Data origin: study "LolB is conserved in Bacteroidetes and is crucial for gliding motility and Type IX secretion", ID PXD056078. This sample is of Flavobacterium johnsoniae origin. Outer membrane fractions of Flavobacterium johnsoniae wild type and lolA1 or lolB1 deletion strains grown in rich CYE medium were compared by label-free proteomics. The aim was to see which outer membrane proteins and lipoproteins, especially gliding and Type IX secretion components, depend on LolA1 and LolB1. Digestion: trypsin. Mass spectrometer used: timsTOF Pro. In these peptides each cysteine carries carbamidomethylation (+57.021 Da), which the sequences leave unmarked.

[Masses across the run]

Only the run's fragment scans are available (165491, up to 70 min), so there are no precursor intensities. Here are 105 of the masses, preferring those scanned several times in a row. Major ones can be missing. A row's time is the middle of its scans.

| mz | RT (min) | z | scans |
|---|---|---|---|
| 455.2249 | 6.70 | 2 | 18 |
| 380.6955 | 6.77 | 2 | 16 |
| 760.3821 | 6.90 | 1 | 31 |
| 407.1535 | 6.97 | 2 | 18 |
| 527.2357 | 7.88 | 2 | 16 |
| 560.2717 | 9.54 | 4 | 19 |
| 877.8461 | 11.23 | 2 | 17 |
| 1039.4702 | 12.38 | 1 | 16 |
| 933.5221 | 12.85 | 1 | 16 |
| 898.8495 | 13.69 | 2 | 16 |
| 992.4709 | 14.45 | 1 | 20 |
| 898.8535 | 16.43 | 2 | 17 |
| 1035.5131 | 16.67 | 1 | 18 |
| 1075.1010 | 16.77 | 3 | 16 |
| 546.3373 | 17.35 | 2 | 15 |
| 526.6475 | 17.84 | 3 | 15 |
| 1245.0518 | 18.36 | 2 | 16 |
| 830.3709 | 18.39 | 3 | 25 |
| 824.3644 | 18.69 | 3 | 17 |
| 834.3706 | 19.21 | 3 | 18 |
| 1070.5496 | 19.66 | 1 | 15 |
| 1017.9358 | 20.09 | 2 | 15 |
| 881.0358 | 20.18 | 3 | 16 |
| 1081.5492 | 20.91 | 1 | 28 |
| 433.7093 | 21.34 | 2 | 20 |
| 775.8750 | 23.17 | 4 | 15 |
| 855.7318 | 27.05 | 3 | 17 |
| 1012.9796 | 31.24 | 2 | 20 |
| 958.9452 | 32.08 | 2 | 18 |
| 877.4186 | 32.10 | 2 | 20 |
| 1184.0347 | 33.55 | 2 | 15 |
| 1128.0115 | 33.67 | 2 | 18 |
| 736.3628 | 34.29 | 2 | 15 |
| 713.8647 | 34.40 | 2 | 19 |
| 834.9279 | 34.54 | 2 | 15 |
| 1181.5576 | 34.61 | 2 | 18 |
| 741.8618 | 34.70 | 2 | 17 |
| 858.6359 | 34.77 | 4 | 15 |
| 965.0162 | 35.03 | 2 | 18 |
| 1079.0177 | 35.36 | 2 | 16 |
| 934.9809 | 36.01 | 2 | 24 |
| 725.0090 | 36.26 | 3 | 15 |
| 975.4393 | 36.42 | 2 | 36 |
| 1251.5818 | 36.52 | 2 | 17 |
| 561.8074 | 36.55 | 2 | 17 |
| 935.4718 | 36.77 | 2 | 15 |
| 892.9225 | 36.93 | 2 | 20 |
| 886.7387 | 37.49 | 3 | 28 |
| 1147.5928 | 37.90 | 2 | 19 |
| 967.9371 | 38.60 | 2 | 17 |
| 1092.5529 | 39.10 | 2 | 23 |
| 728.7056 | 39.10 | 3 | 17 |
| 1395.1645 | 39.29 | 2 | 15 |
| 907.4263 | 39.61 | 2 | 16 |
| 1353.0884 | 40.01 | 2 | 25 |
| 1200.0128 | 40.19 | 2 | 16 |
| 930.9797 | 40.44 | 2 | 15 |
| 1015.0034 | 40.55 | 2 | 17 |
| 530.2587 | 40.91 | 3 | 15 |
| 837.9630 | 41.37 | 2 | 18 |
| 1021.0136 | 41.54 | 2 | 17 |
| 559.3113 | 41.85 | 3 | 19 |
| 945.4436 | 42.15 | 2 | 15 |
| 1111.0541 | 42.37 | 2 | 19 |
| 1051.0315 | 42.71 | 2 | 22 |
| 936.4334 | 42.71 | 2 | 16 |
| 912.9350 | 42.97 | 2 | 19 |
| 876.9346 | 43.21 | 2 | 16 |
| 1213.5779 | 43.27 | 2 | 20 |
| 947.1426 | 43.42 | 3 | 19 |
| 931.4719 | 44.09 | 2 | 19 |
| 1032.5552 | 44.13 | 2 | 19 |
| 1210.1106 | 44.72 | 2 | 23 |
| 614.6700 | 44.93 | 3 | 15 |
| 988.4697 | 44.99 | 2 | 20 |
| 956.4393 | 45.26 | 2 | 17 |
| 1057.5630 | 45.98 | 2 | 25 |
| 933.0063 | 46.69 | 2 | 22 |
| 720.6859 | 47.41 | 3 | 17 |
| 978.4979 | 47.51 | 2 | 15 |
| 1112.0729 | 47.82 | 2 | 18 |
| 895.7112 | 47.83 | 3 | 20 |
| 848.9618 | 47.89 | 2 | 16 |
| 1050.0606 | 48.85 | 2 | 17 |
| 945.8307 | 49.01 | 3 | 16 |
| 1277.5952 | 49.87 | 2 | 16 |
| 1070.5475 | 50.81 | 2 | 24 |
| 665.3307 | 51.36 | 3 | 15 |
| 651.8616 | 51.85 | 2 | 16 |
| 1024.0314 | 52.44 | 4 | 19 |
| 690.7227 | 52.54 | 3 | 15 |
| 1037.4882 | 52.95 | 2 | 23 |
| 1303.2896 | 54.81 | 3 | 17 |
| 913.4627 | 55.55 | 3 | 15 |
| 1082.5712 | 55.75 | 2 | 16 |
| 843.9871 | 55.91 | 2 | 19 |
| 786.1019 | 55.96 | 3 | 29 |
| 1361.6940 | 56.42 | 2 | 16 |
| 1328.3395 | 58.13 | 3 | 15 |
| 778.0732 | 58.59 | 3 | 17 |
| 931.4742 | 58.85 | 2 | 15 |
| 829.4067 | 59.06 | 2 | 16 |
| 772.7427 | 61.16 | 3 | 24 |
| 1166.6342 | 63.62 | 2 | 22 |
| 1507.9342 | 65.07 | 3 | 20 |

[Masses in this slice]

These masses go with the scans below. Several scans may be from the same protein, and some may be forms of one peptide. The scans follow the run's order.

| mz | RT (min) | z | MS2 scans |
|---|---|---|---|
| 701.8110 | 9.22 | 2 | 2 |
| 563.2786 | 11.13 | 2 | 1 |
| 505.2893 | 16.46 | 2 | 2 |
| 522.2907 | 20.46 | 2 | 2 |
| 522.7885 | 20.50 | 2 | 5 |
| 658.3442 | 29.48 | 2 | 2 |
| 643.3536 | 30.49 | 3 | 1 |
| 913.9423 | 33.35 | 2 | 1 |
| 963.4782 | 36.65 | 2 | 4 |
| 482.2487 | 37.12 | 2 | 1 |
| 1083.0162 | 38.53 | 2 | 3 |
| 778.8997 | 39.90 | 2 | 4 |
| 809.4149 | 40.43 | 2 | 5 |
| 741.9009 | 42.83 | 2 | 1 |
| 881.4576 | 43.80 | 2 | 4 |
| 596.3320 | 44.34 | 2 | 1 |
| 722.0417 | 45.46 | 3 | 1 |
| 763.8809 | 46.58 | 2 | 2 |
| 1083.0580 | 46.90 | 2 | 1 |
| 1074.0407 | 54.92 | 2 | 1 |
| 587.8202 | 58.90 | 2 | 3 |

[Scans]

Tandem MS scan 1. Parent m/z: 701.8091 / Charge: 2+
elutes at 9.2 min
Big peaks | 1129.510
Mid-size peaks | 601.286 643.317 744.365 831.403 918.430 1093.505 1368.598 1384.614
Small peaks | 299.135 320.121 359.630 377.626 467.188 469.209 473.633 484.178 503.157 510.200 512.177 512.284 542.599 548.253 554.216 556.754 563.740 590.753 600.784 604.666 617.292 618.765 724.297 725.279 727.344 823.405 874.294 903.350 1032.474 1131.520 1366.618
Peak annotations:
- 643.317: y5
- 744.365: y6
- 831.403: y7
- 918.430: y8
- 1032.474: y9
- 600.784: y11 2+
- 727.344: y6-NH3
- 556.754: y10-NH3 2+
- 467.188: b5-H2O
- 554.216: b6-H2O
- 299.135: int. PNS
Proposed sequence: SDAPNSSTPNQER
Conf.: 99%

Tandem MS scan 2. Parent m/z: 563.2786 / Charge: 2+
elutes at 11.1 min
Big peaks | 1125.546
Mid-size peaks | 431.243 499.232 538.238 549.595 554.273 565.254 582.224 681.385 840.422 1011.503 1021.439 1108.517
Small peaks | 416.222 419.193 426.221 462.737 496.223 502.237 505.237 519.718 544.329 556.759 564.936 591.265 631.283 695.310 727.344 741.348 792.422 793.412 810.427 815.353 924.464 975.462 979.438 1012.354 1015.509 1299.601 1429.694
Peak annotations:
- 431.243: y3
- 544.329: y4
- 681.385: y5
- 810.427: y6
- 924.464: y7
- 462.737: y7 2+
- 1011.503: y8
- 582.224: b5
- 695.310: b6
- 979.438: b8
- 792.422: y6-H2O
- 793.412: y6-NH3
- 815.353: b7-NH3
- 554.273: prec-H2O 2+
- 1125.546: prec
Proposed sequence: NSNEHLHFK
Conf.: 99%

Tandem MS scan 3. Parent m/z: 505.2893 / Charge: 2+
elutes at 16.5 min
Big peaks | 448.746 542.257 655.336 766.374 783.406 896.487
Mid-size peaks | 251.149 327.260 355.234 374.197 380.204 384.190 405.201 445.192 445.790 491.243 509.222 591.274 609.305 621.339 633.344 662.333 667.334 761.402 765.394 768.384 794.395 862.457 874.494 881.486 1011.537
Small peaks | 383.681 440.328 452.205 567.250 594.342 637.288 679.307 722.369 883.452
Peak annotations:
- 405.201: y3
- 542.257: y4
- 655.336: y5
- 783.406: y6
- 896.487: y7
- 448.746: y7 2+
- 355.234: b3
- 765.394: y6-H2O
- 766.374: y6-NH3
- 251.149: int. LH
Proposed sequence: IIQLHEEK
Conf.: 99%

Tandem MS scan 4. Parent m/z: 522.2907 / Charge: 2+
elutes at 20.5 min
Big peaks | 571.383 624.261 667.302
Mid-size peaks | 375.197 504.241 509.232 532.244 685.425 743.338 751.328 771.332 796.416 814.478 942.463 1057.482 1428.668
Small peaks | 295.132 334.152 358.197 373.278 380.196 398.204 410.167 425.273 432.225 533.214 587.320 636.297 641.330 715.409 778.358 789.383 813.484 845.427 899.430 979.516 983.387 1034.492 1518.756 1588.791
Peak annotations:
- 373.278: y3
- 571.383: y5
- 685.425: y6
- 813.484: y7
Proposed sequence: ETQNPTILK
Conf.: 85%
Likely also present: HEIEDFKYEAER, 3+, precursor 522.58. Ions: y3 375.197, b3 380.196, y4 504.241, b4 509.232, b5 624.261, y5 667.302, b6 771.332, b7 899.430, y7 942.463, y11 1428.668

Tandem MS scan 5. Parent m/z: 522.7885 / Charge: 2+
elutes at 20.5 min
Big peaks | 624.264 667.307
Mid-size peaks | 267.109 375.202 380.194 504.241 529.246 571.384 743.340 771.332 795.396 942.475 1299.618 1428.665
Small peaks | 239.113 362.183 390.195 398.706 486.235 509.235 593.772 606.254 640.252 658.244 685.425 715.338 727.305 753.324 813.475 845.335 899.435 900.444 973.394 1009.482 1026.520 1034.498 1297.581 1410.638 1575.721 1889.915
Peak annotations:
- 571.384: y5
- 685.425: y6
- 813.475: y7
Proposed sequence: ETQNPTILK selected as M+1
Conf.: 70%

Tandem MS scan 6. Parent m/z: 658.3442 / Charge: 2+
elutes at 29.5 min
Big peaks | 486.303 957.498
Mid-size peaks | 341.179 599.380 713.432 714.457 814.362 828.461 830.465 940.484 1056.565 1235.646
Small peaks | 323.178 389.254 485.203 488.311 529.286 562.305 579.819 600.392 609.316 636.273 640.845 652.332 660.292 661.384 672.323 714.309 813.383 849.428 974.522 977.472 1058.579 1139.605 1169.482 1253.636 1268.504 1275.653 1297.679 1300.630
Peak annotations:
- 389.254: y3
- 486.303: y4
- 599.380: y5
- 713.432: y6
- 828.461: y7
- 957.498: y8
- 1056.565: y9
- 940.484: y8-NH3
- 1139.605: y10-H2O
- 341.179: b4-H2O
Proposed sequence: GTTVEDNLPITR
Conf.: 99%

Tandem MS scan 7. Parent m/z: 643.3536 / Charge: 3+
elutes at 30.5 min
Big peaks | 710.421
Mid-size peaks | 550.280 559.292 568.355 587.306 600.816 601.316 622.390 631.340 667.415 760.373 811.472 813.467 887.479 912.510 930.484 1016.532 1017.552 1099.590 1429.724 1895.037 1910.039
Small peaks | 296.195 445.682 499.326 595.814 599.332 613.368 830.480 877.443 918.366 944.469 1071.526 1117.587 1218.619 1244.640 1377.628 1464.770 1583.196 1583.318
Peak annotations:
- 499.326: y5
- 613.368: y6
- 710.421: y7
- 811.472: y8
- 912.510: y9
- 568.355: b5
- 667.415: b6
- 830.480: b7
- 1016.532: b9
- 1117.587: b10
- 559.292: b10 2+
- 1218.619: b11
- 1429.724: b13
- 1244.640: y12-NH3
- 1099.590: b10-H2O
- 600.816: b11-H2O 2+
- 601.316: b11-NH3 2+
Proposed sequence: KQPITVYGETTPNPAALK
Conf.: 90%

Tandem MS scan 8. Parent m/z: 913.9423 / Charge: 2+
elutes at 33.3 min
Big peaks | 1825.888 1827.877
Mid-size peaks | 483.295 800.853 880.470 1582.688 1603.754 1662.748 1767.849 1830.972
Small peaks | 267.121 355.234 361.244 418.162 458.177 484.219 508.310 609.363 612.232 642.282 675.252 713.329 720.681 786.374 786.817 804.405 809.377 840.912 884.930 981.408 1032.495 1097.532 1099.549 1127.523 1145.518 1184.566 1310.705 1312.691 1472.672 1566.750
Peak annotations:
- 361.244: y3
- 508.310: y4
- 609.363: y5
- 880.470: y8
- 1097.532: y10
- 1184.566: y11
- 1472.672: y14
- 800.853: y15 2+
- 355.234: b3
- 483.295: b5
- 1582.688: y15-H2O
- 713.329: b7-NH3
- 1662.748: b16-H2O
Proposed sequence: ILQGACSGCPSSTFTLK
Conf.: 99%

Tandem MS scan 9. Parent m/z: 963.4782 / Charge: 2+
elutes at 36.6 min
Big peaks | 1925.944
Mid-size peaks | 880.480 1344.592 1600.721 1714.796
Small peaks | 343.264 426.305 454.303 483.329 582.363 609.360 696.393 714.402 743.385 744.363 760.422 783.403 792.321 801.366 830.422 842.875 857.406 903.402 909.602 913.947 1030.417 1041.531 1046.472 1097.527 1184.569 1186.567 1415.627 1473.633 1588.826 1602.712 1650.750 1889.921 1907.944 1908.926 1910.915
Relative to scan 8, this peptide measures about 99.07 Da heavier. The peaks in common include scan 8's y5, y8, y10 and y11. Moved by the same mass: that scan's b3 to 454.303 (b4 here), b5 to 582.363 (b6 here).
Peak annotations:
- 609.360: y5
- 696.393: y6
- 880.480: y8
- 1097.527: y10
- 1184.569: y11
- 1344.592: y12
- 1415.627: y13
- 1600.721: y15
- 857.406: y16 2+
- 913.947: y17 2+
- 454.303: b4
- 582.363: b6
- 1046.472: b10
- 426.305: a4
- 1925.944: prec
Proposed sequence: VILQGACSGCPSSTFTLK
Conf.: 99%

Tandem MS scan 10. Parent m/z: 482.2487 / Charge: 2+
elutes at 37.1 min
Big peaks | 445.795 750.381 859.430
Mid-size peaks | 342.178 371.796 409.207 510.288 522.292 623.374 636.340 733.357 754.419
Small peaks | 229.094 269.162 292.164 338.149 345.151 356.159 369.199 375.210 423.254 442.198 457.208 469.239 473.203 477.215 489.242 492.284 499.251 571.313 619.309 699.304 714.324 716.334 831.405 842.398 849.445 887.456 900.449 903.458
Peak annotations: none made
Proposed sequence: not identified

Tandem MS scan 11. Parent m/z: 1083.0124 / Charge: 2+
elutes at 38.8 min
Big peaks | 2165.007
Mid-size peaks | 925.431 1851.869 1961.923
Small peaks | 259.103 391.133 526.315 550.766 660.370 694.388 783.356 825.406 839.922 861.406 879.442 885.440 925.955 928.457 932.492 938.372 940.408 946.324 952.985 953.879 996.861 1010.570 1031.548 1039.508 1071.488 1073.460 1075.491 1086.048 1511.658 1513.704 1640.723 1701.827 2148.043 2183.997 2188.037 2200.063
Peak annotations: none made
Proposed sequence: unassigned

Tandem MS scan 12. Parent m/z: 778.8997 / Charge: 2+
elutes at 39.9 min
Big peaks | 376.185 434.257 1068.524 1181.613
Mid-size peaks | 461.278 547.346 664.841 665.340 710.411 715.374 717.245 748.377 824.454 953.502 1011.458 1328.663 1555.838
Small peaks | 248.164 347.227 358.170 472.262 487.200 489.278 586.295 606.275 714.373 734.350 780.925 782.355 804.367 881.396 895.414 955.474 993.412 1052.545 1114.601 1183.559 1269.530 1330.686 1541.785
Peak annotations:
- 248.164: y2
- 347.227: y3
- 434.257: y4
- 547.346: y5
- 710.411: y6
- 824.454: y7
- 953.502: y8
- 1068.524: y9
- 1181.613: y10
- 1328.663: y11
- 664.841: y11 2+
- 714.373: y12 2+
- 376.185: b3
- 489.278: b4
- 358.170: b3-H2O
- 586.295: b5-H2O
- 993.412: b8-NH3
- 461.278: a4
Proposed sequence: EVFIDENYISVTK
Conf.: 99%

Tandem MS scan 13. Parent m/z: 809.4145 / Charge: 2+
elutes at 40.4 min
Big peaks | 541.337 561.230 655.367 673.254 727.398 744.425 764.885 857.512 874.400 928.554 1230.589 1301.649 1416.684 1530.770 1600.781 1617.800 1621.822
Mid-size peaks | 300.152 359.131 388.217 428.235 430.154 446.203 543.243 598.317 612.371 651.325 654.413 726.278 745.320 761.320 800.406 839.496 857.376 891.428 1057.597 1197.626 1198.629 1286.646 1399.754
Peak annotations:
- 388.217: y4
- 744.425: y7
- 857.512: y8
- 928.554: y9
- 1057.597: y10
- 1286.646: y12
- 1399.754: y13
- 1530.770: y14
- 446.203: b4
- 561.230: b5
- 761.320: b7
- 874.400: b8
- 1230.589: b11
- 1301.649: b12
- 651.325: b12 2+
- 764.885: b14 2+
- 300.152: y3-NH3
- 598.317: y6-H2O
- 727.398: y7-NH3
- 839.496: y8-H2O
- 673.254: b6-NH3
- 857.376: b8-NH3
- 800.406: prec-H2O 2+
- 430.154: int. NDEA
Proposed sequence: SMLNDEAIKVEALNA
Conf.: 99%

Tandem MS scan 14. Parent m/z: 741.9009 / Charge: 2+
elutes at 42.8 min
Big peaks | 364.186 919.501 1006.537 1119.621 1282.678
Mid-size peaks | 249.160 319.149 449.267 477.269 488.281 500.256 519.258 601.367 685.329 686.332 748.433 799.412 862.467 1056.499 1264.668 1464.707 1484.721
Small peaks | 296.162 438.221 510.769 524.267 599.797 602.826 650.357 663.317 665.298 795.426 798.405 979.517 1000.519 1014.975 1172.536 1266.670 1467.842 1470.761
Peak annotations:
- 488.281: y4
- 601.367: y5
- 748.433: y6
- 862.467: y7
- 919.501: y8
- 1006.537: y9
- 1119.621: y10
- 1282.678: y11
- 364.186: b3
- 477.269: b4
- 1264.668: y11-H2O
Proposed sequence: TVYISGNFIAIER
Conf.: 99%

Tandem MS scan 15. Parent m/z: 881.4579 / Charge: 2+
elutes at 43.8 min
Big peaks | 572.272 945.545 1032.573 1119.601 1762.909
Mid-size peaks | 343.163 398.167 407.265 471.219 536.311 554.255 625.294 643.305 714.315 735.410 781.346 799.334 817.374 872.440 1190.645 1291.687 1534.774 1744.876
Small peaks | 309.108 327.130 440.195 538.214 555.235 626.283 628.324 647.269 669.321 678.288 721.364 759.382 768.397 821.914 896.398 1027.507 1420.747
Peak annotations:
- 407.265: y3
- 536.311: y4
- 735.410: y6
- 945.545: y8
- 1032.573: y9
- 1119.601: y10
- 1190.645: y11
- 1291.687: y12
- 1534.774: y14
- 343.163: b3
- 471.219: b4
- 572.272: b5
- 643.305: b6
- 817.374: b8
- 1027.507: b10
- 759.382: y14-NH3 2+
- 554.255: b5-H2O
- 555.235: b5-NH3
- 625.294: b6-H2O
- 626.283: b6-NH3
- 896.398: b9-H2O
- 872.440: prec-H2O 2+
Proposed sequence: NIDQTASSPLAQELFK
Conf.: 99%

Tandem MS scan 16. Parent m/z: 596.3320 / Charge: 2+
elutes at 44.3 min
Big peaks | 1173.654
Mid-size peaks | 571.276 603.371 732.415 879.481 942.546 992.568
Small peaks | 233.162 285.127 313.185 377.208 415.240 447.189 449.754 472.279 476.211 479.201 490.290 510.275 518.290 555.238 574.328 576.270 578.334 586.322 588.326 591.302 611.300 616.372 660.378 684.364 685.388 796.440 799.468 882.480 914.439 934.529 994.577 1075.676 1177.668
Peak annotations:
- 377.208: y3
- 490.290: y4
- 603.371: y5
- 732.415: y6
- 879.481: y7
- 992.568: y8
- 313.185: b3
- 472.279: y4-H2O
- 684.364: b6-H2O
Proposed sequence: QAIFELITEK
Conf.: 50%
Close rivals: QALFELITEK 50%

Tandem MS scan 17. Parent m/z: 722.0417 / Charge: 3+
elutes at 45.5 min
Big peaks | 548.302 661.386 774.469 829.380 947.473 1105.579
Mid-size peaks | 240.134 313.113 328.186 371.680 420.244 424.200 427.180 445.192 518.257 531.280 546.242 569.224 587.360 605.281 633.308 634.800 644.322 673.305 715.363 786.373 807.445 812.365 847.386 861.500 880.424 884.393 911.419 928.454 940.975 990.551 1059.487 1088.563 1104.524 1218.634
Peak annotations:
- 420.244: y4
- 548.302: y5
- 661.386: y6
- 774.469: y7
- 861.500: y8
- 990.551: y9
- 1105.579: y10
- 1218.634: y11
- 518.257: b4
- 847.386: b8
- 531.280: y5-NH3
- 829.380: b8-H2O
- 928.454: b9-H2O
- 328.186: int. VLD
- 445.192: int. LDES
Proposed sequence: QFIENGGTVLDESLIQTATK
Conf.: 99%

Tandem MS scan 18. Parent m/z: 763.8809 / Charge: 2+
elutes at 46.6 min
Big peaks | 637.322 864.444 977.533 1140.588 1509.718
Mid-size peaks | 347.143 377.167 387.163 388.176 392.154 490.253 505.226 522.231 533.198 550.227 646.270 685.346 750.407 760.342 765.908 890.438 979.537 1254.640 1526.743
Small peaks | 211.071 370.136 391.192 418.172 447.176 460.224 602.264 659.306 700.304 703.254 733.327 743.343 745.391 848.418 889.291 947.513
Peak annotations:
- 377.167: y3
- 490.253: y4
- 637.322: y5
- 750.407: y6
- 864.444: y7
- 977.533: y8
- 1140.588: y9
- 1254.640: y10
- 387.163: b4
- 550.227: b5
- 890.438: b8
- 370.136: b4-NH3
- 533.198: b5-NH3
- 522.231: a5
- 1526.743: prec
Proposed sequence: SANNYINIFLDDK
Conf.: 99%

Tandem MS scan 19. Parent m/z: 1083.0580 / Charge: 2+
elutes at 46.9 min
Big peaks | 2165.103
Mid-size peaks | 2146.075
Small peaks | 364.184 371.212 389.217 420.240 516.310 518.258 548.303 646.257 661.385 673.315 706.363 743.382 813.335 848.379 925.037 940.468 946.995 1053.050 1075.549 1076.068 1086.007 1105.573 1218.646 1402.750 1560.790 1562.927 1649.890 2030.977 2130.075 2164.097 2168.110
Relative to scan 17, the neutral mass is about 1.00 Da heavier. Recurring here: scan 17's b4, y4, y5, y6, y10 and y11. Moved by the same mass: scan 17's b8 to 848.379.
Peak annotations:
- 420.240: y4
- 548.303: y5
- 661.385: y6
- 1105.573: y10
- 1218.646: y11
- 389.217: b3
- 518.258: b4
- 848.379: b8
- 371.212: b3-H2O
Proposed sequence: QFIEN[Deamidated]GGTVLDESLIQTATK
Conf.: 80%

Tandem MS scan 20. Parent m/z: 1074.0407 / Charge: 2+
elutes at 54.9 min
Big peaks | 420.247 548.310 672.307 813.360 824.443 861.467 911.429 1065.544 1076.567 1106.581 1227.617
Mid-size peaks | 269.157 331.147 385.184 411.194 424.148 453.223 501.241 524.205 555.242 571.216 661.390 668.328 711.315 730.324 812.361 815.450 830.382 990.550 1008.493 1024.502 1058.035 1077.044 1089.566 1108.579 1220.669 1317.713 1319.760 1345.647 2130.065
Against scan 17, this peptide measures about 17.04 Da lighter. The peaks in common include scan 17's y4, y5, y6 and y9.
Peak annotations:
- 420.247: y4
- 548.310: y5
- 661.390: y6
- 990.550: y9
- 1317.713: y12
- 501.241: b4
- 672.307: b6
- 830.382: b8
- 711.315: b7-H2O
- 812.361: b8-H2O
- 813.360: b8-NH3
- 911.429: b9-H2O
- 1024.502: b10-H2O
- 1065.544: prec-NH3 2+
Proposed sequence: [Gln->pyro-Glu]-QFIENGGTVLDESLIQTATK
Conf.: 90%

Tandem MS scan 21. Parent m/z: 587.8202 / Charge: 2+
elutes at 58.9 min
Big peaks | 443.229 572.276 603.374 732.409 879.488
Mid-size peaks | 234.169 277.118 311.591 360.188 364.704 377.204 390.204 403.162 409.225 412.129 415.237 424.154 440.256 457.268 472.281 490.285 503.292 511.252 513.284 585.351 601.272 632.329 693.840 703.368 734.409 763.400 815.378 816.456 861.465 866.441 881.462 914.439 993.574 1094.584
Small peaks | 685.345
Peak annotations:
- 377.204: y3
- 490.285: y4
- 603.374: y5
- 732.409: y6
- 879.488: y7
- 443.229: b4
- 572.276: b5
- 685.345: b6
- 472.281: y4-H2O
- 585.351: y5-H2O
- 861.465: y7-H2O
- 881.462: b8-H2O
- 415.237: a4
- 277.118: int. FE
- 390.204: int. IFE
- 457.268: int. ELIT
Proposed sequence: [Gln->pyro-Glu]-QAIFELITEK
Conf.: 50%
Close rivals: [Gln->pyro-Glu]-QALFELITEK 50%

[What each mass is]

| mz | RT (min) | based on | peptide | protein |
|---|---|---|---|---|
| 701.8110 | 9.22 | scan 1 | SDAPNSSTPNQER | Methyltransferase domain-containing protein (A0A1M5P5N0) |
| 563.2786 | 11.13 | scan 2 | NSNEHLHFK | Methyltransferase domain-containing protein (A0A1M5P5N0) |
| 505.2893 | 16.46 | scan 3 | IIQLHEEK | Helix-turn-helix domain-containing protein (A0A1M5KEM0) |
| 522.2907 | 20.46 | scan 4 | ETQNPTILK | Fe-S cluster biogenesis protein NfuA, 4Fe-4S-binding domain (A0A1M5G3D3) |
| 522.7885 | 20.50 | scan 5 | ETQNPTILK selected as M+1 (uncertain) | Fe-S cluster biogenesis protein NfuA, 4Fe-4S-binding domain (A0A1M5G3D3), if the peptide is right |
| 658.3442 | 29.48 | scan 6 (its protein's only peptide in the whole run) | GTTVEDNLPITR | Nicotinamide riboside transporter PnuC (A0A1M5GC04) (rests on one peptide) |
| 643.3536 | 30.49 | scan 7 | KQPITVYGETTPNPAALK | Fe-S cluster biogenesis protein NfuA, 4Fe-4S-binding domain (A0A1M5G3D3) |
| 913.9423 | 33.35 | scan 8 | ILQGACSGCPSSTFTLK | Fe-S cluster biogenesis protein NfuA, 4Fe-4S-binding domain (A0A1M5G3D3) |
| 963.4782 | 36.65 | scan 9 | VILQGACSGCPSSTFTLK | Fe-S cluster biogenesis protein NfuA, 4Fe-4S-binding domain (A0A1M5G3D3) |
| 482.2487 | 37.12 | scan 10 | not assigned | - |
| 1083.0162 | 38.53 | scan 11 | not assigned | - |
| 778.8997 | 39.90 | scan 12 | EVFIDENYISVTK | Fe-S cluster biogenesis protein NfuA, 4Fe-4S-binding domain (A0A1M5G3D3) |
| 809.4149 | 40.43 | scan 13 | SMLNDEAIKVEALNA | Fe-S cluster biogenesis protein NfuA, 4Fe-4S-binding domain (A0A1M5G3D3) |
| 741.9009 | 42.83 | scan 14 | TVYISGNFIAIER | Fe-S cluster biogenesis protein NfuA, 4Fe-4S-binding domain (A0A1M5G3D3) |
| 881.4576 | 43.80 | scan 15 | NIDQTASSPLAQELFK | Fe-S cluster biogenesis protein NfuA, 4Fe-4S-binding domain (A0A1M5G3D3) |
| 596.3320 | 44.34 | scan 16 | QAIFELITEK (I or L uncertain) | Tryptophan--tRNA ligase (A0A1M6PQD6) |
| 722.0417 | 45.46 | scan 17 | QFIENGGTVLDESLIQTATK | Fe-S cluster biogenesis protein NfuA, 4Fe-4S-binding domain (A0A1M5G3D3) |
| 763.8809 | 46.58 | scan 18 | SANNYINIFLDDK | Tryptophan--tRNA ligase (A0A1M6PQD6) |
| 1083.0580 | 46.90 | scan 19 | QFIEN[Deamidated]GGTVLDESLIQTATK (uncertain) | Fe-S cluster biogenesis protein NfuA, 4Fe-4S-binding domain (A0A1M5G3D3), if the peptide is right |
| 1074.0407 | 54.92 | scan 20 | [Gln->pyro-Glu]-QFIENGGTVLDESLIQTATK | Fe-S cluster biogenesis protein NfuA, 4Fe-4S-binding domain (A0A1M5G3D3) |
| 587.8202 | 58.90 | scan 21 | [Gln->pyro-Glu]-QAIFELITEK (I or L uncertain) | Tryptophan--tRNA ligase (A0A1M6PQD6) |

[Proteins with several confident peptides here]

- Scans 1 and 2: 2 peptides of Methyltransferase domain-containing protein (SAMN05444388_105240, A0A1M5P5N0). These scans cover residues 2-14 and 97-105 of its 254 residues.
- Scans 4, 7, 8, 9, 12, 13, 14, 15, 17 and 20: 9 peptides of Fe-S cluster biogenesis protein NfuA, 4Fe-4S-binding domain (SAMN05444388_101237, A0A1M5G3D3). These scans cover residues 14-22, 60-72, 109-126, 142-157, 163-175, 194-213, 265-282 and 291-305 of its 305 residues. Scans 5 and 19 may belong here too.
- Scans 16, 18 and 21: 2 peptides of Tryptophan--tRNA ligase (SAMN05444388_108169, A0A1M6PQD6). These scans cover residues 196-208 and 267-276 of its 324 residues.